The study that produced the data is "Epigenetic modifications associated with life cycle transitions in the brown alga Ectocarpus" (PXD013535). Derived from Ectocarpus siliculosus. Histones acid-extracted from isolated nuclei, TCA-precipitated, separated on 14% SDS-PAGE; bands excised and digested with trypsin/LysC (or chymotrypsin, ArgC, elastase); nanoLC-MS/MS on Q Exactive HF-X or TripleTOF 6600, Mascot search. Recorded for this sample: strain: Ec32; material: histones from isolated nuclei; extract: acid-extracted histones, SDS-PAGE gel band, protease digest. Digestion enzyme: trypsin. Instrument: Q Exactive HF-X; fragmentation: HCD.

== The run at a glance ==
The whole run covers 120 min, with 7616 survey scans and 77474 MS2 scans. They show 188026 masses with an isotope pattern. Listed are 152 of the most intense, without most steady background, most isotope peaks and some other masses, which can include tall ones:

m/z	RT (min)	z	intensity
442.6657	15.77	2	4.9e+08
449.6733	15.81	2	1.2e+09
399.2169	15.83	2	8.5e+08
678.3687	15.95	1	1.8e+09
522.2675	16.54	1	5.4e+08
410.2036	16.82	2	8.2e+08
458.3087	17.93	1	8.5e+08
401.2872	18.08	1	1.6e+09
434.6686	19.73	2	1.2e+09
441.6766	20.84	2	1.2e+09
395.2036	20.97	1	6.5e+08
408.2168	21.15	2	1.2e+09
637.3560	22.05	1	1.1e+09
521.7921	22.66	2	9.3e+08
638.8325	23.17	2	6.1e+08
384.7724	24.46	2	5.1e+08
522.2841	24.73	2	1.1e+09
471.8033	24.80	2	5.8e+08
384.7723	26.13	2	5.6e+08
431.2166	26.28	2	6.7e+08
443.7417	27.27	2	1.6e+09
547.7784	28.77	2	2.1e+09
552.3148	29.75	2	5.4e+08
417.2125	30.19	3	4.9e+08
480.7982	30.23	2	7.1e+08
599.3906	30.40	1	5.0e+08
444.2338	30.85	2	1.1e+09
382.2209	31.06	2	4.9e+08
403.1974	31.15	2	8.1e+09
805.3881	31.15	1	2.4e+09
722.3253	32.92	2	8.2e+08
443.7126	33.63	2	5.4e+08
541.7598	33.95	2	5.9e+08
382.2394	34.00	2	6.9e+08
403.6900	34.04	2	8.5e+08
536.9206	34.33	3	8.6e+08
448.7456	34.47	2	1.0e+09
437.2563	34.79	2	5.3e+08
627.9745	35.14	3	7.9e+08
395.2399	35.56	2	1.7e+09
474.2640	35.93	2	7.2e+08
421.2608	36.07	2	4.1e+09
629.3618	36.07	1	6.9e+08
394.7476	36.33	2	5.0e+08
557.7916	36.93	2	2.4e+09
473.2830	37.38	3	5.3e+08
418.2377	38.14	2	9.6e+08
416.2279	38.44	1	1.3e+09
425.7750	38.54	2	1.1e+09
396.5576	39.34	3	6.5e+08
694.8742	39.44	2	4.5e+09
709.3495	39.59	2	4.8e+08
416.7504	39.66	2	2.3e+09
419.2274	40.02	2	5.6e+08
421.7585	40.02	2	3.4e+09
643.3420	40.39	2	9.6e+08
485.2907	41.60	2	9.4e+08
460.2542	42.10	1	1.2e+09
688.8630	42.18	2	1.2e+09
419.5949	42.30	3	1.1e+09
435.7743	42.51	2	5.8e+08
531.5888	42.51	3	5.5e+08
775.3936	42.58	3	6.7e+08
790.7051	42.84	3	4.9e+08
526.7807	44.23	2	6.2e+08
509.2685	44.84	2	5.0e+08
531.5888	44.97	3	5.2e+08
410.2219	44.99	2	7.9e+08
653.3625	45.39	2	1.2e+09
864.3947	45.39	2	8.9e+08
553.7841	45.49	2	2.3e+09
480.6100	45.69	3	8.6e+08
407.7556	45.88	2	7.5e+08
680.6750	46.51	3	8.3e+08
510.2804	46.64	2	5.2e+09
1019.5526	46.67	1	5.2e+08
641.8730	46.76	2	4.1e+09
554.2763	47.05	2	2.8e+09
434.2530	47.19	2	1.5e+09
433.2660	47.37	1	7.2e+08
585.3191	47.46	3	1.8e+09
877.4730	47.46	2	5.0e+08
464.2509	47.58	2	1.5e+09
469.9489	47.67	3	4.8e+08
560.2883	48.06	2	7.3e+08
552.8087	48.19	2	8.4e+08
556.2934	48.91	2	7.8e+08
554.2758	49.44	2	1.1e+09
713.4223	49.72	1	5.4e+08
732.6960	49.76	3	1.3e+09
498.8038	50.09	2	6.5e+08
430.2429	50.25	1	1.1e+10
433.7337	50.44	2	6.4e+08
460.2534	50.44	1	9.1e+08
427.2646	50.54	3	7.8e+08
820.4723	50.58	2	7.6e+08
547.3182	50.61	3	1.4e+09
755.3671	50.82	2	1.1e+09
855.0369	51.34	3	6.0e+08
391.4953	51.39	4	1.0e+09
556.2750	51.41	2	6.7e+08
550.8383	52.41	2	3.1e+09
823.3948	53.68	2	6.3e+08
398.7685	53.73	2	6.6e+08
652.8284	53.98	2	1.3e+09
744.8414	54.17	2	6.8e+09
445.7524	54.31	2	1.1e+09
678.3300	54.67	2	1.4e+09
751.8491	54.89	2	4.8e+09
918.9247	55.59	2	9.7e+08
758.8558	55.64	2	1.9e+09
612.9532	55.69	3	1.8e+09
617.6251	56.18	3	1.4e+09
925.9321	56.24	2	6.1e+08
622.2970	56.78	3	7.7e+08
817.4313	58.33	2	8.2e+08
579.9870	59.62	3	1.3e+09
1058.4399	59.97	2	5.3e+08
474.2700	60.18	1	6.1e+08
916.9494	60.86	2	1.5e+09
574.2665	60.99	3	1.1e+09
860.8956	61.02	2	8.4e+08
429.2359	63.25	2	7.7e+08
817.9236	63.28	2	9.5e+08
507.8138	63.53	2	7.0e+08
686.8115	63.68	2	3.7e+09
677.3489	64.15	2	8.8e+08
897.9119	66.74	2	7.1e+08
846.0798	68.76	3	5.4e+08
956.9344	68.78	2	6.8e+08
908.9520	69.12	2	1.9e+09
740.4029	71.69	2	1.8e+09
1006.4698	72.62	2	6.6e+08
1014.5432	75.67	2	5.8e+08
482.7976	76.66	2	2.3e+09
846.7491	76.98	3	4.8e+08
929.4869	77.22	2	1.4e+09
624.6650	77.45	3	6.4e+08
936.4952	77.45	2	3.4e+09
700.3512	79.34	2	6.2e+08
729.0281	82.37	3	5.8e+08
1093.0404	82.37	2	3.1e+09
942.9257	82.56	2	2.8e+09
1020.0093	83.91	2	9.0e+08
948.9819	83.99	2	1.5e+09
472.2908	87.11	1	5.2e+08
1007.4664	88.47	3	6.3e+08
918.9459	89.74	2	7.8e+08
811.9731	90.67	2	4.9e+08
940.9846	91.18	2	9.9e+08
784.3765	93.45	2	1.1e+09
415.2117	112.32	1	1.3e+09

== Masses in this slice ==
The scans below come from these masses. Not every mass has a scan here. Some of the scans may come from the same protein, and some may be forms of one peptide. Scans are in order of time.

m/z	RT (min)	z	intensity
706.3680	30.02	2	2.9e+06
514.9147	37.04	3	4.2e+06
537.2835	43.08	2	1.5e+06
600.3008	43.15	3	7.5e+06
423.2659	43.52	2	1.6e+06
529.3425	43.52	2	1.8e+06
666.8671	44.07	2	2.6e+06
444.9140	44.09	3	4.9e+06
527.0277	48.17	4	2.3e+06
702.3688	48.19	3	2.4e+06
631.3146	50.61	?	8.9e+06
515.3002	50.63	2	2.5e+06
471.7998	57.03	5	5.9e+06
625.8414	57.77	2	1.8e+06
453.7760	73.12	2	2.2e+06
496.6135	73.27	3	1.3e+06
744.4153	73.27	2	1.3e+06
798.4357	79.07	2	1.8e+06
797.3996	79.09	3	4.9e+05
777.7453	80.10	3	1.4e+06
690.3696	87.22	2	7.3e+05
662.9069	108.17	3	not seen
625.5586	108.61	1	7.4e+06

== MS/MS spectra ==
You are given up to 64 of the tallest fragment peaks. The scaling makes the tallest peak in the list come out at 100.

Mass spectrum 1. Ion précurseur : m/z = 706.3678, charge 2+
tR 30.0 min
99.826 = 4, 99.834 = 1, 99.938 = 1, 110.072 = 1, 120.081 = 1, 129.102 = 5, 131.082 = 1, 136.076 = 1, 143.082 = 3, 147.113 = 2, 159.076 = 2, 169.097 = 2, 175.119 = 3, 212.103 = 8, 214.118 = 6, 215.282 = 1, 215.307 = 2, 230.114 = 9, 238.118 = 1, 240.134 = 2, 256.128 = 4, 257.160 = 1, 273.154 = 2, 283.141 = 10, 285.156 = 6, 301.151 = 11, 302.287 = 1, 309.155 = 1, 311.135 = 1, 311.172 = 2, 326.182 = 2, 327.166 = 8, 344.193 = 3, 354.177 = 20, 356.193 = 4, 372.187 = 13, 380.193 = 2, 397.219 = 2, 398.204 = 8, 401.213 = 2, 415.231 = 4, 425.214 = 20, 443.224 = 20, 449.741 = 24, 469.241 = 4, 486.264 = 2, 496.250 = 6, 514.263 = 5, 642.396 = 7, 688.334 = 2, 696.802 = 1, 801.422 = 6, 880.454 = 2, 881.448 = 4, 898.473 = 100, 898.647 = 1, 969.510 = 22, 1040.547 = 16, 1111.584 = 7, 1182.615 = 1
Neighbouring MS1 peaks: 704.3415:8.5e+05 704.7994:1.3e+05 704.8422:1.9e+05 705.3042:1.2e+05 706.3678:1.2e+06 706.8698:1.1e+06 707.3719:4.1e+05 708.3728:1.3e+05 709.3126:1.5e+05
Matched peaks:
175.12 → y1
801.42 → y9
401.21 → y9²⁺
898.47 → y10
449.74 → y10²⁺
969.51 → y11
1040.55 → y12
1111.58 → y13
1182.62 → y14
159.08 → b2
230.11 → b3
301.15 → b4
372.19 → b5
443.22 → b6
514.26 → b7
881.45 → y10-NH3
212.10 → b3-H2O
283.14 → b4-H2O
354.18 → b5-H2O
425.21 → b6-H2O
496.25 → b7-H2O
131.08 → a2
273.15 → a4
344.19 → a5
415.23 → a6
486.26 → a7
143.08 → internal AA
169.10 → internal AP
214.12 → internal AAA
238.12 → internal PAS-H2O
240.13 → internal AAP
256.13 → internal PAS
285.16 → internal AAAA
311.17 → internal AAAP
327.17 → internal PASA
398.20 → internal PASAA
469.24 → internal PASAAA
Best hit: ASAAAAAPPASAAASAR - 99%
From: Lysine--tRNA ligase (Esi_0392_0007, D8LM77)

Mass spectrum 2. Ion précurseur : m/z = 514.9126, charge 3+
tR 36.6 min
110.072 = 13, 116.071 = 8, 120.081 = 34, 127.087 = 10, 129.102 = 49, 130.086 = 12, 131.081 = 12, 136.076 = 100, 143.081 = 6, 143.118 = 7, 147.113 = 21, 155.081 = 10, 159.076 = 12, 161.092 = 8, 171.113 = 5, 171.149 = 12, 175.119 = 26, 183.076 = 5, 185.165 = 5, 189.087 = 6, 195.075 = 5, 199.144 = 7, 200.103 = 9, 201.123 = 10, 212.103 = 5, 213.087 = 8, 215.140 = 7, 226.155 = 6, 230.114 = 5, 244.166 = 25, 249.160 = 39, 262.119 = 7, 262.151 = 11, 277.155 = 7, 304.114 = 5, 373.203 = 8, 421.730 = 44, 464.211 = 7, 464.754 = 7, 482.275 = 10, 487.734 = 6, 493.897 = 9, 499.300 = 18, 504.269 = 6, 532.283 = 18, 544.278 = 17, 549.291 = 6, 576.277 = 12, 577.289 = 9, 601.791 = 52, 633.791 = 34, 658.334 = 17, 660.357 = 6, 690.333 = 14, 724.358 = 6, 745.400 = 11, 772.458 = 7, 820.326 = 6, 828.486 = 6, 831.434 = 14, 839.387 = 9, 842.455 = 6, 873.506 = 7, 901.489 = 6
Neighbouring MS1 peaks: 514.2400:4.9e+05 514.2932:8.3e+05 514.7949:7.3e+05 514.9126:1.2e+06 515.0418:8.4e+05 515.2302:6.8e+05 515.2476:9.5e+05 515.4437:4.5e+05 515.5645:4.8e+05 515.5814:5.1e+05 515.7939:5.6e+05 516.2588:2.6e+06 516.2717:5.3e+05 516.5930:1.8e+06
Matched peaks:
175.12 → y1
576.28 → y9²⁺
633.79 → y10²⁺
690.33 → y11²⁺
277.16 → b2
544.28 → y4-NH3
601.79 → y10-CH4SO²⁺
658.33 → y11-CH4SO²⁺
249.16 → a2
136.08 → imm. Y
Best hit: YLDLM[Oxidation]TNDETRR - 90%
From: Lysine--tRNA ligase (Esi_0392_0007, D8LM77)

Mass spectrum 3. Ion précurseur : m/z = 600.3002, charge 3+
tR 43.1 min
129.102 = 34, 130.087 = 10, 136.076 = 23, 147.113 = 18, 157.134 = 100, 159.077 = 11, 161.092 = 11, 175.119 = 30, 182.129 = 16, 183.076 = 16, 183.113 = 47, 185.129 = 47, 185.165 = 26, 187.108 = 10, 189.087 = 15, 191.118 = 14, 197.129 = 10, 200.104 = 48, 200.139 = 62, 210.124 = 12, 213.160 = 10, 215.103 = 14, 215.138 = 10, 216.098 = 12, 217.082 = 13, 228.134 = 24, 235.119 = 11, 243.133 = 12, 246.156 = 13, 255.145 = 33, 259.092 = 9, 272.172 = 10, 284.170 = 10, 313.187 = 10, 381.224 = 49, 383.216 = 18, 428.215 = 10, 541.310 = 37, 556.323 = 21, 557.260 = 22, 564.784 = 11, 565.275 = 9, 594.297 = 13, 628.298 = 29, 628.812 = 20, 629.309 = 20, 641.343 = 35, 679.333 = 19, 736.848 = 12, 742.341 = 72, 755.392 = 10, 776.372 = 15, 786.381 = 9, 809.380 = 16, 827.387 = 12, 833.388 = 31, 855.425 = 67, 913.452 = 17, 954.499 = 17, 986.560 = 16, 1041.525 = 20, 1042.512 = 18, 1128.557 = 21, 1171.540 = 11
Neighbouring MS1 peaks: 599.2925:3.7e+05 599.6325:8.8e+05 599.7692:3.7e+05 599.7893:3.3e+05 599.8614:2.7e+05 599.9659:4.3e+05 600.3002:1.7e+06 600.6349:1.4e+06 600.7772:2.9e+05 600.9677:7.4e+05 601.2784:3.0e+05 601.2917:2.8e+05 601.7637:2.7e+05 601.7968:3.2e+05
Matched peaks:
147.11 → y1
284.17 → y2
381.22 → y3
191.12 → y3²⁺
641.34 → y5
913.45 → y8
1171.54 → y10
185.13 → b2
755.39 → b7
1042.51 → b10
129.10 → y1-H2O
130.09 → y1-NH3
157.13 → a2
313.19 → internal IAQ
136.08 → imm. Y
Best hit: AIAQLEEEGTNPYPHK with an M+2 precursor - 99%
From: Lysine--tRNA ligase (Esi_0392_0007, D8LM77)

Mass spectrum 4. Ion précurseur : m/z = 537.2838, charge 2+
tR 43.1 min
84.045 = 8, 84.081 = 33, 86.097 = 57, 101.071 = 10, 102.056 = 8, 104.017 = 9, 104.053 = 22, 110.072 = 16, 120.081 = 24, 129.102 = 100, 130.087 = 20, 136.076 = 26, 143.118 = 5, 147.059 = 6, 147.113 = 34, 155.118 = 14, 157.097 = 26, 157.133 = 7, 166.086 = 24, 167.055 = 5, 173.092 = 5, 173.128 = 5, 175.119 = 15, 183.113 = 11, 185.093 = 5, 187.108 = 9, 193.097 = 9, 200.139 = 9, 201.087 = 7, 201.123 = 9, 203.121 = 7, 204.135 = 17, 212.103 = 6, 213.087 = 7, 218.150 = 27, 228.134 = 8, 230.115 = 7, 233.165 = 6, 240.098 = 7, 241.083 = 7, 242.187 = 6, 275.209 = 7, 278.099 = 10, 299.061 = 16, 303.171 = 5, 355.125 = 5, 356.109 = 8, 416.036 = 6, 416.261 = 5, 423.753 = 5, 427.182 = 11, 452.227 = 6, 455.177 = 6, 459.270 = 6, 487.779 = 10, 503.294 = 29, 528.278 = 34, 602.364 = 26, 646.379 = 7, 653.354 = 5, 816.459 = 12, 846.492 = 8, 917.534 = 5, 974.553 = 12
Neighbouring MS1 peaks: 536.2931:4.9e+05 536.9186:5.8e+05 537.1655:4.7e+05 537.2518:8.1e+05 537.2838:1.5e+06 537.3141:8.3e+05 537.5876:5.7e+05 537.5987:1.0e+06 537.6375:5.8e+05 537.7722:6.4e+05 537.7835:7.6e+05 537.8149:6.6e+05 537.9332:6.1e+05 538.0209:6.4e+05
Matched peaks:
175.12 → y1
416.26 → y4
503.29 → y5
602.36 → y6
816.46 → y8
240.10 → b2-H2O
241.08 → b2-NH3
355.13 → b3-H2O
356.11 → b3-NH3
455.18 → b4-NH3
101.07 → a1
230.12 → a2
528.28 → prec-H2O²⁺
84.05 → imm. E-H2O
86.10 → imm. L/I
102.06 → imm. E
Best hit: QEDVVSLAGR - 99%
From: Lysine--tRNA ligase (Esi_0392_0007, D8LM77)

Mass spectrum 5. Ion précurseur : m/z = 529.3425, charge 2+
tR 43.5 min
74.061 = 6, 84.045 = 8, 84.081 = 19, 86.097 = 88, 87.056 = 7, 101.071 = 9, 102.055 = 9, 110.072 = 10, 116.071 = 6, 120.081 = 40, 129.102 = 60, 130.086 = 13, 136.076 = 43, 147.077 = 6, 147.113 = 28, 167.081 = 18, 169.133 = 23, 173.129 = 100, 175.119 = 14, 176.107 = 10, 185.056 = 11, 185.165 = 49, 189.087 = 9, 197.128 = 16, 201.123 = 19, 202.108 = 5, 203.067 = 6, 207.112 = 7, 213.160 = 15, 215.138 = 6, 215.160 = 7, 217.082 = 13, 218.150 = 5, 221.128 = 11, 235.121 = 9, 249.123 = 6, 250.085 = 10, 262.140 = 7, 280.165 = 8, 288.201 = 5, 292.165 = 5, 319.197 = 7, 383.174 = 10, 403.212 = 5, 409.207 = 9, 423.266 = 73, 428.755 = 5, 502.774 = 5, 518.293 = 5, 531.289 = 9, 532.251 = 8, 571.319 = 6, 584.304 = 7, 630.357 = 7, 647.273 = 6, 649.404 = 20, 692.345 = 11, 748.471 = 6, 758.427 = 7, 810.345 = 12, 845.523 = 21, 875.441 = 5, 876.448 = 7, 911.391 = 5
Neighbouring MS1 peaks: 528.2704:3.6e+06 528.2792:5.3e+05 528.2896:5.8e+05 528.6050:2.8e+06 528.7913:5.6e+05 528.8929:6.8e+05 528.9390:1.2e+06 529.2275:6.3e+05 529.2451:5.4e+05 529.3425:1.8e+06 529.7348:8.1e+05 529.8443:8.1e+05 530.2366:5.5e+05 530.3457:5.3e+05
Matched peaks:
147.11 → y1
649.40 → y6
748.47 → y7
845.52 → y8
423.27 → y8²⁺
213.16 → b2
129.10 → y1-H2O
130.09 → y1-NH3
185.17 → a2
84.08 → imm. K-NH3
86.10 → imm. L/I
120.08 → imm. F
Best hit: LVPVAFGVKK - 90%
From: Lysine--tRNA ligase (Esi_0392_0007, D8LM77)

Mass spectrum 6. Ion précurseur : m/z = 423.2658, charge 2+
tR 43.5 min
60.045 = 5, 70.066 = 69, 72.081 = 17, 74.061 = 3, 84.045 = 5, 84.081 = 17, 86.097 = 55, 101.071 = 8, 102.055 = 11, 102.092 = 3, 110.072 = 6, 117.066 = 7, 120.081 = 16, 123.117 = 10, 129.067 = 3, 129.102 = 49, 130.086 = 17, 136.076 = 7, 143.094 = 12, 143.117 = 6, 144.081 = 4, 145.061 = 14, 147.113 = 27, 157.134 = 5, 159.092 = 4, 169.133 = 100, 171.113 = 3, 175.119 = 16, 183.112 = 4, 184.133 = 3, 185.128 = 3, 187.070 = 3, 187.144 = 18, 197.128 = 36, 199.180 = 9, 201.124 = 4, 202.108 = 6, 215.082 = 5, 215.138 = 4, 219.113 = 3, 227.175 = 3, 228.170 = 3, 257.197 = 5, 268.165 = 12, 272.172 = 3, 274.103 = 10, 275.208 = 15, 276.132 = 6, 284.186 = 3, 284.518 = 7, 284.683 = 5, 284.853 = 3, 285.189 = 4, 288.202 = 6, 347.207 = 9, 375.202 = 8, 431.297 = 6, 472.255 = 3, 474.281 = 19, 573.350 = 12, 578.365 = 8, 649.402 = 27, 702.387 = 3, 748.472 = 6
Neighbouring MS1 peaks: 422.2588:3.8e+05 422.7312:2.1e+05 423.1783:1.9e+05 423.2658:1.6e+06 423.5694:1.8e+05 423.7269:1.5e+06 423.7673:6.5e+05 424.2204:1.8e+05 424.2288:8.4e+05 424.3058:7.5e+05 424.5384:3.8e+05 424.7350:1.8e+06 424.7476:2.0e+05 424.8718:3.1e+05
Compared with scan 5, this peptide measures about 212.15 Da lighter. The two peak together, so the shorter may have broken off the longer in the ion source. Shared peaks include scan 5's y1, y6 and y7.
Matched peaks:
147.11 → y1
275.21 → y2
431.30 → y4
578.37 → y5
649.40 → y6
748.47 → y7
197.13 → b2
268.17 → b3
472.26 → b5
129.10 → y1-H2O
130.09 → y1-NH3
257.20 → y2-H2O
169.13 → a2
143.12 → internal VA-CO
171.11 → internal VA
219.11 → internal AF
228.17 → internal VK
276.13 → internal AFG
375.20 → internal VAFG
70.07 → imm. P
72.08 → imm. V
84.08 → imm. K-NH3
120.08 → imm. F
Best hit: PVAFGVKK - 99%
From: Lysine--tRNA ligase (Esi_0392_0007, D8LM77)

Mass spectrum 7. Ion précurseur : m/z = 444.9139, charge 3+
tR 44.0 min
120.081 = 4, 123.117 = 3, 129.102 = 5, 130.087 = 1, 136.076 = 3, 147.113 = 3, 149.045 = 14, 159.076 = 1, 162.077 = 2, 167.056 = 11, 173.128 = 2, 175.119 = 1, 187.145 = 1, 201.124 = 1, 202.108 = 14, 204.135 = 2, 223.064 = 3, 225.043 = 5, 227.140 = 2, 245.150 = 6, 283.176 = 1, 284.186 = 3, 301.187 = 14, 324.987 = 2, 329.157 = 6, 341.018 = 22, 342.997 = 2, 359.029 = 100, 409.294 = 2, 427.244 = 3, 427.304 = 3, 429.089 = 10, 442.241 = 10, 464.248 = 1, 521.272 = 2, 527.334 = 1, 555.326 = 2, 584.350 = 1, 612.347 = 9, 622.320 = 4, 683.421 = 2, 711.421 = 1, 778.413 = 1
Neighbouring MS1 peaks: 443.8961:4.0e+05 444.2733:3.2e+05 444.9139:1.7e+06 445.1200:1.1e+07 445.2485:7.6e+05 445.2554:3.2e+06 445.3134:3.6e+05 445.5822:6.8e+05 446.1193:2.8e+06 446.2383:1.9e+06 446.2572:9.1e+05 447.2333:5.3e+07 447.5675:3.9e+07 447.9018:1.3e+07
Matched peaks:
147.11 → y1
204.14 → y2
301.19 → y3
464.25 → y4
521.27 → y5
622.32 → y6
778.41 → y8
329.16 → b3
442.24 → b4
555.33 → b5
612.35 → b6
711.42 → b7
129.10 → y1-H2O
130.09 → y1-NH3
283.18 → y3-H2O
527.33 → a5
584.35 → a6
683.42 → a7
136.08 → imm. Y
Best hit: RGDLIGVTGYPGK - 99%
From: Lysine--tRNA ligase (Esi_0392_0007, D8LM77)

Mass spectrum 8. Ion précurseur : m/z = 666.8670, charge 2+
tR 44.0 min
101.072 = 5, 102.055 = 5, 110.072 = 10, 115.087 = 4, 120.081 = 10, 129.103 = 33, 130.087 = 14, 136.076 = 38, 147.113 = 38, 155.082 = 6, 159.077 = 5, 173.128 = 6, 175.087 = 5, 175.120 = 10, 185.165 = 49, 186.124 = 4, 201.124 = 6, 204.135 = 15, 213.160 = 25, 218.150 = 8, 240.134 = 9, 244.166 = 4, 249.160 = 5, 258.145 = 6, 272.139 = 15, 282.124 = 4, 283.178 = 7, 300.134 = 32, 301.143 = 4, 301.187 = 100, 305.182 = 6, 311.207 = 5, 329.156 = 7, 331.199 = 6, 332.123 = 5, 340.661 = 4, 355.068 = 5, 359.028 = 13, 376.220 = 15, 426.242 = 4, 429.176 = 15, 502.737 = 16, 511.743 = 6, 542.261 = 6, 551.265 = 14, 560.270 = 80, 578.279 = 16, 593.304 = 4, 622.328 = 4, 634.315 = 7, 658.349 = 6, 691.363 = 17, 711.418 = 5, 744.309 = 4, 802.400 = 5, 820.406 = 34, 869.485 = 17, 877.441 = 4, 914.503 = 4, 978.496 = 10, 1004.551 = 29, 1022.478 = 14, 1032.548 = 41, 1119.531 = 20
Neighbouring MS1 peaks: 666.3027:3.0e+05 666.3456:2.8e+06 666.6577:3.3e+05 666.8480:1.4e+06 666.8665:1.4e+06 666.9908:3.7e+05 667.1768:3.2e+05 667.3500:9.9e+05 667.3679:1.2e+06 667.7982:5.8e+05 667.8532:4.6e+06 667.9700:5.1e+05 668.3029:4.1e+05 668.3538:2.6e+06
Same neutral mass as scan 7, at another charge and at about the same time. The peaks in common include that scan's b3, b7, y1, y2 and y3.
Matched peaks:
147.11 → y1
204.14 → y2
301.19 → y3
329.16 → b3
711.42 → b7
869.49 → b9
1032.55 → b10
129.10 → y1-H2O
130.09 → y1-NH3
186.12 → y2-H2O
283.18 → y3-H2O
426.24 → b9-H2O²⁺
1004.55 → a10
658.35 → prec-NH3²⁺
240.13 → internal GVT-H2O
258.15 → internal GVT
136.08 → imm. Y
Best hit: RGDLIGVTGYPGK - 99%
From: Lysine--tRNA ligase (Esi_0392_0007, D8LM77)

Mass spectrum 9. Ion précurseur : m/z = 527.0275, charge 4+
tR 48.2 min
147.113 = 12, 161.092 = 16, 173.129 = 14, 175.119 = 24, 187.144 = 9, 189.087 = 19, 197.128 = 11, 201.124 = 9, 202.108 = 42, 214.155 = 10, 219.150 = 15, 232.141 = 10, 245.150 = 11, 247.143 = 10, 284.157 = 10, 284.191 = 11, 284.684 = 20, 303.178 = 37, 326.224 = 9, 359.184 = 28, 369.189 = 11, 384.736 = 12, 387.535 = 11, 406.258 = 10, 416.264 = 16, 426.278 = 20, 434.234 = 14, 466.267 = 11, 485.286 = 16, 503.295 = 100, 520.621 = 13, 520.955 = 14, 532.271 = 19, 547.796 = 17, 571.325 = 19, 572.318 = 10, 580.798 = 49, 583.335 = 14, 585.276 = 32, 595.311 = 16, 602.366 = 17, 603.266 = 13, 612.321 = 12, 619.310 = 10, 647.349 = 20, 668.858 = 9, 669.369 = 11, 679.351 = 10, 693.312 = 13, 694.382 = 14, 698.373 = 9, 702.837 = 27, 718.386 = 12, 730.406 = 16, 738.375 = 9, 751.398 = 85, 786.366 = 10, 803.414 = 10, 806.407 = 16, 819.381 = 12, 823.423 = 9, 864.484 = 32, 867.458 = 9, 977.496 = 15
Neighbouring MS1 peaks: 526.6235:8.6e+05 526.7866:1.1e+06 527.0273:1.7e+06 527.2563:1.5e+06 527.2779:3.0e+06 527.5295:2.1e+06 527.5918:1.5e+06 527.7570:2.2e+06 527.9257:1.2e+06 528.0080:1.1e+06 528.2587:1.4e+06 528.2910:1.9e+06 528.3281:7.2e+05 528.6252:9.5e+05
Compared with scan 4, this peptide measures about 1031.53 Da heavier. Shared peaks include scan 4's y1, y4, y5 and y6.
Matched peaks:
175.12 → y1
232.14 → y2
303.18 → y3
416.26 → y4
503.30 → y5
602.37 → y6
619.31 → b5
718.39 → b6
580.80 → b10²⁺
387.54 → b10³⁺
702.84 → b12²⁺
485.29 → y5-H2O
Best hit: FKDVEVGEKQEDVVSLAGR - 99%
From: Lysine--tRNA ligase (Esi_0392_0007, D8LM77)

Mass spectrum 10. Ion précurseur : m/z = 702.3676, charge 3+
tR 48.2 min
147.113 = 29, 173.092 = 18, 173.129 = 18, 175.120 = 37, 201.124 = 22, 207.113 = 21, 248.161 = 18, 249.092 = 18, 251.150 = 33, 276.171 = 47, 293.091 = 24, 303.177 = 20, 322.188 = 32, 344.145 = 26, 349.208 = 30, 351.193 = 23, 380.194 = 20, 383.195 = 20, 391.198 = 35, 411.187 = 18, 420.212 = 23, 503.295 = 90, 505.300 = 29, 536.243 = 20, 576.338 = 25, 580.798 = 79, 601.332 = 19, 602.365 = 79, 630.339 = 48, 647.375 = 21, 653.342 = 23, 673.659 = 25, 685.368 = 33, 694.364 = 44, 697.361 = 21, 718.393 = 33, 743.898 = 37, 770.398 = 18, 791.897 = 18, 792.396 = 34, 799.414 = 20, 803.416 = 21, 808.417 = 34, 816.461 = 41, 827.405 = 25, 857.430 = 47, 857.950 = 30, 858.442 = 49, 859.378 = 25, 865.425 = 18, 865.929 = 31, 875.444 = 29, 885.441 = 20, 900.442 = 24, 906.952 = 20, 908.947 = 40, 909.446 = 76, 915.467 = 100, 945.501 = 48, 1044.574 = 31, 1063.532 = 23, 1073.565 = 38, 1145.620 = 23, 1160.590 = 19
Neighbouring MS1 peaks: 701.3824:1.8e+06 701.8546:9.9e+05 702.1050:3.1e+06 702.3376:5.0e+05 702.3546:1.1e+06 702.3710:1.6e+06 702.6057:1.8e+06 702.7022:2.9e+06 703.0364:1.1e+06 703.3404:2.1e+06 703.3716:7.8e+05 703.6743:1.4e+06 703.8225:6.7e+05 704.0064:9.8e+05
The same neutral mass as scan 9, at another charge and at about the same time. Recurring here: scan 9's b10²⁺, y1, y3, y5 and y6.
Matched peaks:
175.12 → y1
303.18 → y3
503.30 → y5
602.37 → y6
816.46 → y8
945.50 → y9
1073.57 → y10
601.33 → y11²⁺
694.36 → y13²⁺
743.90 → y14²⁺
808.42 → y15²⁺
857.95 → y16²⁺
915.47 → y17²⁺
653.34 → y18³⁺
276.17 → b2
391.20 → b3
1160.59 → b10
580.80 → b10²⁺
685.37 → y13-H2O²⁺
799.41 → y15-H2O²⁺
906.95 → y17-NH3²⁺
173.13 → internal SL-CO
201.12 → internal SL
344.15 → internal DVE
Best hit: FKDVEVGEKQEDVVSLAGR - 99%
From: Lysine--tRNA ligase (Esi_0392_0007, D8LM77)

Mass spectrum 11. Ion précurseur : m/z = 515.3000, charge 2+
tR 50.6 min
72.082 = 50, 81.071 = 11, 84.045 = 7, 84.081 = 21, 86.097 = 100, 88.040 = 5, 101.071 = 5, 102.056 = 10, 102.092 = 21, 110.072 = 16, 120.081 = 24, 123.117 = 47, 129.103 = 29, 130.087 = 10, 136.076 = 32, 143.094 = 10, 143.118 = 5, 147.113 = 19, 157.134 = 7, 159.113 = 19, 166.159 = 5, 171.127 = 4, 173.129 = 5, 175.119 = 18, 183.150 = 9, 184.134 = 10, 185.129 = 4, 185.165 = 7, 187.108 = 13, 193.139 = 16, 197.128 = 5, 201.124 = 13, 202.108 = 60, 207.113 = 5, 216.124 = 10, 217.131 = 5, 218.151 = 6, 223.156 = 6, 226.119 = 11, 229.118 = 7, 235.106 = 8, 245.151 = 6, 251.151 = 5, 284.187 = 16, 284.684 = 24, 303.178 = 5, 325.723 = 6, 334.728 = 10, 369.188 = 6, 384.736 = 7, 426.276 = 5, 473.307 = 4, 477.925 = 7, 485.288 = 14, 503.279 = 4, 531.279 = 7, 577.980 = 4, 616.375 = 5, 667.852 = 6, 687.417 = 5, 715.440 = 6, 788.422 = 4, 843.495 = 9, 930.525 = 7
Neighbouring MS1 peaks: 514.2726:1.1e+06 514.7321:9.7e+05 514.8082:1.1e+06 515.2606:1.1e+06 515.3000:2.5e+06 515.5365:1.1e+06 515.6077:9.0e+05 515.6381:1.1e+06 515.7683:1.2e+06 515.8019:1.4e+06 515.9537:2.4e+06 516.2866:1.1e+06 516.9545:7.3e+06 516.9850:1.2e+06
Matched peaks:
147.11 → y1
473.31 → y4
715.44 → y6
843.50 → y8
930.53 → y9
187.11 → b2
129.10 → y1-H2O
130.09 → y1-NH3
384.74 → y7-H2O²⁺
226.12 → b3-H2O
159.11 → a2
72.08 → imm. V
84.05 → imm. E-H2O
84.08 → imm. K-NH3
86.10 → imm. L/I
102.06 → imm. E
Best hit: VSGALENLVK - 99%
From: Uncharacterized protein (Esi_0024_0059, D8LJ47)

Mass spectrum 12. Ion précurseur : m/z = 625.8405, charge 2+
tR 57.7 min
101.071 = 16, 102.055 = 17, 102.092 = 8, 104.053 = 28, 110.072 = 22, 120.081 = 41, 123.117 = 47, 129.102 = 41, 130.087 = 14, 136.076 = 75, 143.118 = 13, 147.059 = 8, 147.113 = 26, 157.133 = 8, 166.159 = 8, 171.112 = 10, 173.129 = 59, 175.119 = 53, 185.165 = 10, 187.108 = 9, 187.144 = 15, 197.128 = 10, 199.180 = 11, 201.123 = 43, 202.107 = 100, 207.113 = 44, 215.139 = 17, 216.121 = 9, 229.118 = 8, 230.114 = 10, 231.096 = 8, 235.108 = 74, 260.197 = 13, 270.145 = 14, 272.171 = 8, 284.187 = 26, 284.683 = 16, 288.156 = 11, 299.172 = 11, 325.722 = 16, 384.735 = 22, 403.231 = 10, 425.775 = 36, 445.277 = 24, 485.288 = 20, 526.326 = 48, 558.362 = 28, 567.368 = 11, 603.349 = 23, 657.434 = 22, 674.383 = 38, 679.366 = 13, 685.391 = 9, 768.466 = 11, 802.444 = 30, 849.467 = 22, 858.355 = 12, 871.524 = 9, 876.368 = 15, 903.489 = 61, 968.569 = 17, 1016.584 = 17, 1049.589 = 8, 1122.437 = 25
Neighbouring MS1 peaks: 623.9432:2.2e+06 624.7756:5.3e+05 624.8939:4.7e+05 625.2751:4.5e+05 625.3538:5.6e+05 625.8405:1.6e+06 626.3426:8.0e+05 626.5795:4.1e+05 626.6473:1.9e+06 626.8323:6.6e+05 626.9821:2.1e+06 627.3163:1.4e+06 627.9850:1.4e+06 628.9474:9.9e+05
Matched peaks:
175.12 → y1
403.23 → y3
603.35 → y5
674.38 → y6
802.44 → y7
903.49 → y8
1016.58 → y9
235.11 → b2
207.11 → a2
101.07 → imm. Q
136.08 → imm. Y
Best hit: YAITQASILDR - 99%
From: Uncharacterized protein (Esi_0024_0059, D8LJ47)
Looks chimeric with: EERESGSTMDVVIGQLK [z=3] - y1 147.11, y2 260.20, y4 445.28, y5 558.36, y6 657.43, y8 871.52, b8 876.37, b10 1122.44

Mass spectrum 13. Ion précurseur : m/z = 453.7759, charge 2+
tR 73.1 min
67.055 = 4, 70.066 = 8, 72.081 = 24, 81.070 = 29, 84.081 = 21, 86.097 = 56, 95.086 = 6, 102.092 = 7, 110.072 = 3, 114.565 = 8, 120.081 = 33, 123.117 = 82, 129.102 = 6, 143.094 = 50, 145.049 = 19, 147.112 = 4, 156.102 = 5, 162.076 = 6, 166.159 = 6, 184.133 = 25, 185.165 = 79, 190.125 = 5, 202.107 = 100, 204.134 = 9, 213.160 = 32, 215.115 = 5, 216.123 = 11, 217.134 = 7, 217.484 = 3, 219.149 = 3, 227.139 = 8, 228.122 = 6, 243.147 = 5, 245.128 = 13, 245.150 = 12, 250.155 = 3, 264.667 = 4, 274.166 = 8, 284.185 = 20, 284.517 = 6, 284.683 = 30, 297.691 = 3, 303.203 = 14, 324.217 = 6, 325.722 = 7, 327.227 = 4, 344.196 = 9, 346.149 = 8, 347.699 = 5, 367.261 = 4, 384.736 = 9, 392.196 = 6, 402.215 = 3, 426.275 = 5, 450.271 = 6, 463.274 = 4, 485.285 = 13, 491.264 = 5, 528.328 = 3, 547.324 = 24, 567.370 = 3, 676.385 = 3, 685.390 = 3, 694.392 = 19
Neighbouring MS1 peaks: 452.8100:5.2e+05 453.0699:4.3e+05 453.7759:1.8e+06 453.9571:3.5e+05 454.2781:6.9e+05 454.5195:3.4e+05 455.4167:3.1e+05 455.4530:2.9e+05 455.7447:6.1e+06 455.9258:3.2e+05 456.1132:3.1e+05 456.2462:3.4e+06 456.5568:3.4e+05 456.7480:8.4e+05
Matched peaks:
147.11 → y1
204.13 → y2
303.20 → y3
450.27 → y4
547.32 → y5
274.17 → y5²⁺
694.39 → y6
347.70 → y6²⁺
213.16 → b2
129.10 → y1-H2O
185.17 → a2
344.20 → internal VFP
392.20 → internal FPF
491.26 → internal VFPF
70.07 → imm. P
72.08 → imm. V
84.08 → imm. K-NH3
86.10 → imm. L/I
120.08 → imm. F
Best hit: LVFPFVGK - 99%
From: Uncharacterized protein (Esi_0024_0059, D8LJ47)

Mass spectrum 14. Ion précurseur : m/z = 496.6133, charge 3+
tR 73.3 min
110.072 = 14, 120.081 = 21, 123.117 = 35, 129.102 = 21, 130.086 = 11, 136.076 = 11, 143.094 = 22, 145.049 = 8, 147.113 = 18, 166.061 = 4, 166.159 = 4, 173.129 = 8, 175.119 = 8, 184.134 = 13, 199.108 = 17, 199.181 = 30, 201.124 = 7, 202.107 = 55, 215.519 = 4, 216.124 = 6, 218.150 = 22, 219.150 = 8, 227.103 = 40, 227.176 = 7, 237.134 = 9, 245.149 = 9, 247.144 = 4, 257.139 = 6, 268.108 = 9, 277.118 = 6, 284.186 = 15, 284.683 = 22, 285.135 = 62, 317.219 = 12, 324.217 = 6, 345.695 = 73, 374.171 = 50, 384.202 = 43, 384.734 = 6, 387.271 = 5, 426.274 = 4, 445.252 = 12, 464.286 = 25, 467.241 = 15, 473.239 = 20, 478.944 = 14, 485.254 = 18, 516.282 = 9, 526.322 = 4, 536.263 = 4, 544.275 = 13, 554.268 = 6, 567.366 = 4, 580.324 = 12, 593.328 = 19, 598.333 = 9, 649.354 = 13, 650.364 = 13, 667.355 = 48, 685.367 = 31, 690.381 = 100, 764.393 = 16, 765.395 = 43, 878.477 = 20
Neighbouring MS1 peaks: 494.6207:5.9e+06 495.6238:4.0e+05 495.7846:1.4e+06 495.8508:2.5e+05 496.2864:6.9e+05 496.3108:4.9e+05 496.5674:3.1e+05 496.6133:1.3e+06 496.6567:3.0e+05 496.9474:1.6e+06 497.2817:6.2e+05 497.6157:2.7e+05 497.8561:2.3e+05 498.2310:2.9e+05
Matched peaks:
147.11 → y1
218.15 → y2
317.22 → y3
464.29 → y4
593.33 → y5
690.38 → y6
345.70 → y6²⁺
285.14 → b2
384.20 → b3
485.25 → b4
598.33 → b5
685.37 → b6
129.10 → y1-H2O
130.09 → y1-NH3
201.12 → y2-NH3
467.24 → b4-H2O
580.32 → b5-H2O
667.36 → b6-H2O
257.14 → a2
199.11 → internal PE-CO
219.15 → internal FV-CO
227.10 → internal PE
237.13 → internal HV
247.14 → internal FV
277.12 → internal EF
374.17 → internal PEF
473.24 → internal PEFV
544.28 → internal PEFVA
110.07 → imm. H
120.08 → imm. F
Best hit: FHVTISIPEFVAK - 99%
From: Lysine--tRNA ligase (Esi_0392_0007, D8LM77)

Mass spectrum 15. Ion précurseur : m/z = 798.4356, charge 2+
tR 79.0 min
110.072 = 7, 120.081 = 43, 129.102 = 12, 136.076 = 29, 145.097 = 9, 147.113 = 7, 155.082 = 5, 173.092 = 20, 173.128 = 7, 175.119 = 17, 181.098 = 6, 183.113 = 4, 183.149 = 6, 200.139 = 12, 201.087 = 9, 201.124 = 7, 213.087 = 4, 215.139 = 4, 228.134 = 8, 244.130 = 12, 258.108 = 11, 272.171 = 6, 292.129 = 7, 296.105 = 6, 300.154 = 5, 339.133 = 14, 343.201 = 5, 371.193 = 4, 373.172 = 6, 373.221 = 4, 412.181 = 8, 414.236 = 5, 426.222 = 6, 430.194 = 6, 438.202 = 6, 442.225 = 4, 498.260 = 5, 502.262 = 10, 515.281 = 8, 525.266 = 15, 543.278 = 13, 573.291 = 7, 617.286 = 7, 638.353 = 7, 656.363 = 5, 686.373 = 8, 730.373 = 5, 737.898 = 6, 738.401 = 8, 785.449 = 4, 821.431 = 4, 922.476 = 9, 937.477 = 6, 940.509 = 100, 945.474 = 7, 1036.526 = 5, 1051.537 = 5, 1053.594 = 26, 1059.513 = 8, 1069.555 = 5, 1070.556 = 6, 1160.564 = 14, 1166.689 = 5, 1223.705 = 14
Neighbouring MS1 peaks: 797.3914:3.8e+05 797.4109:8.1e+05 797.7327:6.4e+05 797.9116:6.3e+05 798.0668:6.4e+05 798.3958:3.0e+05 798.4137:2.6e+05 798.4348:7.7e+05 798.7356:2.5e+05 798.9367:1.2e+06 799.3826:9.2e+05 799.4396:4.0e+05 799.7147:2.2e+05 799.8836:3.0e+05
Matched peaks:
175.12 → y1
272.17 → y2
373.22 → y3
502.26 → y4
617.29 → y5
730.37 → y6
940.51 → y8
1053.59 → y9
1166.69 → y10
1223.71 → y11
173.09 → b2
244.13 → b3
373.17 → b4
430.19 → b5
543.28 → b6
656.36 → b7
155.08 → b2-H2O
412.18 → b5-H2O
525.27 → b6-H2O
638.35 → b7-H2O
145.10 → a2
515.28 → a6
201.09 → internal AE
258.11 → internal AEG
300.15 → internal EGL
371.19 → internal AEGL
Best hit: TAAEGLLPLIDETPR - 99%
From: Uncharacterized protein (Esi_0024_0059, D8LJ47)

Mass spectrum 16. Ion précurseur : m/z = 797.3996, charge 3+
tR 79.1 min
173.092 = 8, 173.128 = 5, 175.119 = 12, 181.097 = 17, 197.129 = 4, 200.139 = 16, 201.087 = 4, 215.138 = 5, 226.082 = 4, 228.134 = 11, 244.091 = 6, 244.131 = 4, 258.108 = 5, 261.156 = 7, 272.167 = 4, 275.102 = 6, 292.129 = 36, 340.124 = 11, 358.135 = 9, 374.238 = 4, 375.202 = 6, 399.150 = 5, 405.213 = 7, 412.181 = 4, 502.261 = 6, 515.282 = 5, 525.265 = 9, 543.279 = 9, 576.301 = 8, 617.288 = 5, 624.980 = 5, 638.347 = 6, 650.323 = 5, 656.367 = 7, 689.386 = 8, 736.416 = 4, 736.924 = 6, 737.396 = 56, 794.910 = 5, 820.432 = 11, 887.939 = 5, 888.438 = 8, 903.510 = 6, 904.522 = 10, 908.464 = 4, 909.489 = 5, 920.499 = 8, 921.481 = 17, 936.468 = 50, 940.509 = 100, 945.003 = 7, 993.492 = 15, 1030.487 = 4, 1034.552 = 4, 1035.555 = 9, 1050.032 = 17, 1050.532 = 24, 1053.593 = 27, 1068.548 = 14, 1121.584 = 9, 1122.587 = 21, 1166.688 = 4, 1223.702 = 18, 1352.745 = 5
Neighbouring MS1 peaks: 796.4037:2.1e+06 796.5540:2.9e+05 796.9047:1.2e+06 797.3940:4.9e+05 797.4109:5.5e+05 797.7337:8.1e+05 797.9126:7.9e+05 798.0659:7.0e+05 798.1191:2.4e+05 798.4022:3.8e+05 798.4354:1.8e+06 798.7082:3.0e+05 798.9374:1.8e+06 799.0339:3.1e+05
Matched peaks:
175.12 → y1
737.40 → y12²⁺
794.91 → y13²⁺
887.94 → y15²⁺
936.47 → y16²⁺
993.49 → y17²⁺
1050.03 → y18²⁺
292.13 → b2
405.21 → b3
275.10 → b2-NH3
399.15 → internal PGED
888.44 → y15²⁺+i
1050.53 → y18²⁺+i
Best hit: YQLNPGEDPLEVDFTPPFRR - 90%
From: Lysine--tRNA ligase (Esi_0392_0007, D8LM77)

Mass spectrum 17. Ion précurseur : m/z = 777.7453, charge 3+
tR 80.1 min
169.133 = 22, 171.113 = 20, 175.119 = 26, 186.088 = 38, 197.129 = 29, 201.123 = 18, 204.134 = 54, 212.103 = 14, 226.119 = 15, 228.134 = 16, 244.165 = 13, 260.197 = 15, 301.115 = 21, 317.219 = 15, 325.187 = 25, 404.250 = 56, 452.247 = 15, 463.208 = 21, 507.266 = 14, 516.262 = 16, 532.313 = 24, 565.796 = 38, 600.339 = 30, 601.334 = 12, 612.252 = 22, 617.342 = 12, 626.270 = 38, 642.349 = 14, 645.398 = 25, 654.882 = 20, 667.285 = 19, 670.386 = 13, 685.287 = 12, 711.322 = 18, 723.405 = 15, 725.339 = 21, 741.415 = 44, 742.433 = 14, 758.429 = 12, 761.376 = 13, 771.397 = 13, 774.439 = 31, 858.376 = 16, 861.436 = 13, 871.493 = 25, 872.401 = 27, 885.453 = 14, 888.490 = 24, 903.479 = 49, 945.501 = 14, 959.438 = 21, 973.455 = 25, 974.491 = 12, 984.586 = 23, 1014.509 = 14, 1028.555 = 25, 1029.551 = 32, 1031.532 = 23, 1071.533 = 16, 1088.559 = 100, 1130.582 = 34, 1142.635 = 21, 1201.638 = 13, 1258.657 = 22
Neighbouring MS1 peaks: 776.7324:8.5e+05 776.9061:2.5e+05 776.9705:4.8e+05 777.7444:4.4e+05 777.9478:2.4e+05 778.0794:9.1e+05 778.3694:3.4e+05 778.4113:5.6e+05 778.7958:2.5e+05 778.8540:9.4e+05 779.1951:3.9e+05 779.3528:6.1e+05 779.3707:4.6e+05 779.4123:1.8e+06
Matched peaks:
204.13 → y2
317.22 → y3
404.25 → y4
532.31 → y5
645.40 → y6
774.44 → y7
903.48 → y8
452.25 → y8²⁺
1031.53 → y9
516.26 → y9²⁺
1088.56 → y10
1201.64 → y11
601.33 → y11²⁺
1258.66 → y12
197.13 → b2
670.39 → b7
741.42 → b8
888.49 → b9
945.50 → b10
1130.58 → b12
885.45 → y8-H2O
1014.51 → y9-NH3
507.27 → y9-H2O²⁺
1071.53 → y10-NH3
723.41 → b8-H2O
169.13 → a2
171.11 → internal GL
186.09 → internal GQ
201.12 → internal VT
228.13 → internal GLG
Best hit: VPVSSVTAFGQGLGQEELQSLGK - 99%
From: Uncharacterized protein (Esi_0024_0059, D8LJ47)

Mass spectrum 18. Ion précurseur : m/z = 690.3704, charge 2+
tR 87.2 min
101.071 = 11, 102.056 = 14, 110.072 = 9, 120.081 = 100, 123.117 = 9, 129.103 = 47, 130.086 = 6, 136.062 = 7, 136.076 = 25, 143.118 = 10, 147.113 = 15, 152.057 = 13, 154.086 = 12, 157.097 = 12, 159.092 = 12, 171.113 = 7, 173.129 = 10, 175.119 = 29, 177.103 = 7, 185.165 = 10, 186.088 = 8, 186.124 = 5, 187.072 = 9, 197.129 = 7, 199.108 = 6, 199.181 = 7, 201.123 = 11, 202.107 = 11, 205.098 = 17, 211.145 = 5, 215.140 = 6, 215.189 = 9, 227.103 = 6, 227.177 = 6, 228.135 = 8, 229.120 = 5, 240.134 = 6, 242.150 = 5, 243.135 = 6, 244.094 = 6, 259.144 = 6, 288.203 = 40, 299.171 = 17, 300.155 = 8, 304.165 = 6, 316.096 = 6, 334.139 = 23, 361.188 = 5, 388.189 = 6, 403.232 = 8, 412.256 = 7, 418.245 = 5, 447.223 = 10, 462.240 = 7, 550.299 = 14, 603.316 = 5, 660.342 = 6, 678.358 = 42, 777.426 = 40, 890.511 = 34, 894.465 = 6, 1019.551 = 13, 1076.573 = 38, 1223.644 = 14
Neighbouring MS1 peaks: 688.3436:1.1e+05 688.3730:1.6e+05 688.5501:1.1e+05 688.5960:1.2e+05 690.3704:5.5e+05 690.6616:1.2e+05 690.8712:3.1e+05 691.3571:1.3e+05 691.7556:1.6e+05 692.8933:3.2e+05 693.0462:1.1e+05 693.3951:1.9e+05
Matched peaks:
175.12 → y1
288.20 → y2
403.23 → y3
550.30 → y4
678.36 → y5
777.43 → y6
890.51 → y7
1019.55 → y8
1076.57 → y9
1223.64 → y10
157.10 → b2
304.17 → b3
361.19 → b4
603.32 → b6
660.34 → y5-H2O
129.10 → a2
177.10 → internal FG-CO
187.07 → internal GE
201.12 → internal DL-CO
205.10 → internal FG
215.14 → internal EL-CO
228.14 → internal VQ
229.12 → internal DL
243.14 → internal EL
300.16 → internal GEL
334.14 → internal FGE
447.22 → internal FGEL
101.07 → imm. Q
102.06 → imm. E
120.08 → imm. F
Best hit: GVFGELVQFDLR - 99%
From: Uncharacterized protein (Esi_0024_0059, D8LJ47)

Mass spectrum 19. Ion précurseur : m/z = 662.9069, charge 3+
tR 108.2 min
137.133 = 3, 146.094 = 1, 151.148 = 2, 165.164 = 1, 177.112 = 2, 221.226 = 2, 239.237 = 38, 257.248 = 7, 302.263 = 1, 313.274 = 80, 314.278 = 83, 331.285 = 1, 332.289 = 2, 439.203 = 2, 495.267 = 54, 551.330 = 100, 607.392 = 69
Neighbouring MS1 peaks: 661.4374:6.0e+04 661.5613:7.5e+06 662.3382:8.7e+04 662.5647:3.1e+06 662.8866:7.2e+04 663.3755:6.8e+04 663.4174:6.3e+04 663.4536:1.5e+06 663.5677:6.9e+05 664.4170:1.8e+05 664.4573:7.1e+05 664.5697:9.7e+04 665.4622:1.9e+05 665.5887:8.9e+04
Matched peaks: nothing assigned
Best hit: unidentified

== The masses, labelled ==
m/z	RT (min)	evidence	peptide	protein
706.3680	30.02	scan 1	ASAAAAAPPASAAASAR	Lysine--tRNA ligase (D8LM77)
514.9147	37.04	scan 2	YLDLM[Oxidation]TNDETRR	Lysine--tRNA ligase (D8LM77)
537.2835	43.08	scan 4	QEDVVSLAGR	Lysine--tRNA ligase (D8LM77)
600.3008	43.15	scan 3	AIAQLEEEGTNPYPHK with an M+2 precursor	Lysine--tRNA ligase (D8LM77)
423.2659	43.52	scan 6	PVAFGVKK	Lysine--tRNA ligase (D8LM77)
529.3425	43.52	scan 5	LVPVAFGVKK	Lysine--tRNA ligase (D8LM77)
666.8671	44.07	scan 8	RGDLIGVTGYPGK	Lysine--tRNA ligase (D8LM77)
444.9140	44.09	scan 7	RGDLIGVTGYPGK	Lysine--tRNA ligase (D8LM77)
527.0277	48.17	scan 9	FKDVEVGEKQEDVVSLAGR	Lysine--tRNA ligase (D8LM77)
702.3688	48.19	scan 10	FKDVEVGEKQEDVVSLAGR	Lysine--tRNA ligase (D8LM77)
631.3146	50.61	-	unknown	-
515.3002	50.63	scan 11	VSGALENLVK	Uncharacterized protein (D8LJ47)
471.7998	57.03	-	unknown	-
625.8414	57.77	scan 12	YAITQASILDR	Uncharacterized protein (D8LJ47)
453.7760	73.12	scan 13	LVFPFVGK	Uncharacterized protein (D8LJ47)
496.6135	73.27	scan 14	FHVTISIPEFVAK	Lysine--tRNA ligase (D8LM77)
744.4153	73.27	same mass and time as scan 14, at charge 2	FHVTISIPEFVAK	Lysine--tRNA ligase (D8LM77)
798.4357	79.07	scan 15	TAAEGLLPLIDETPR	Uncharacterized protein (D8LJ47)
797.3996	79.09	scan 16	YQLNPGEDPLEVDFTPPFRR	Lysine--tRNA ligase (D8LM77)
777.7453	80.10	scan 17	VPVSSVTAFGQGLGQEELQSLGK	Uncharacterized protein (D8LJ47)
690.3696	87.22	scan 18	GVFGELVQFDLR	Uncharacterized protein (D8LJ47)
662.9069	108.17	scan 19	unknown	-
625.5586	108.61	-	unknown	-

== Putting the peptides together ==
- Scans 1, 2, 3, 4, 5, 6, 7, 8, 9, 10, 14 and 16: 10 peptides of Lysine--tRNA ligase (Esi_0392_0007, D8LM77). These scans cover residues 30-46, 71-118, 165-177, 218-229, 360-379 and 801-810 of its 849 residues.
- Scans 11, 12, 13, 15, 17 and 18: 6 peptides of Uncharacterized protein (Esi_0024_0059, D8LJ47). These scans cover residues 74-96, 107-114, 166-175, 217-227, 239-250 and 376-390 of its 530 residues.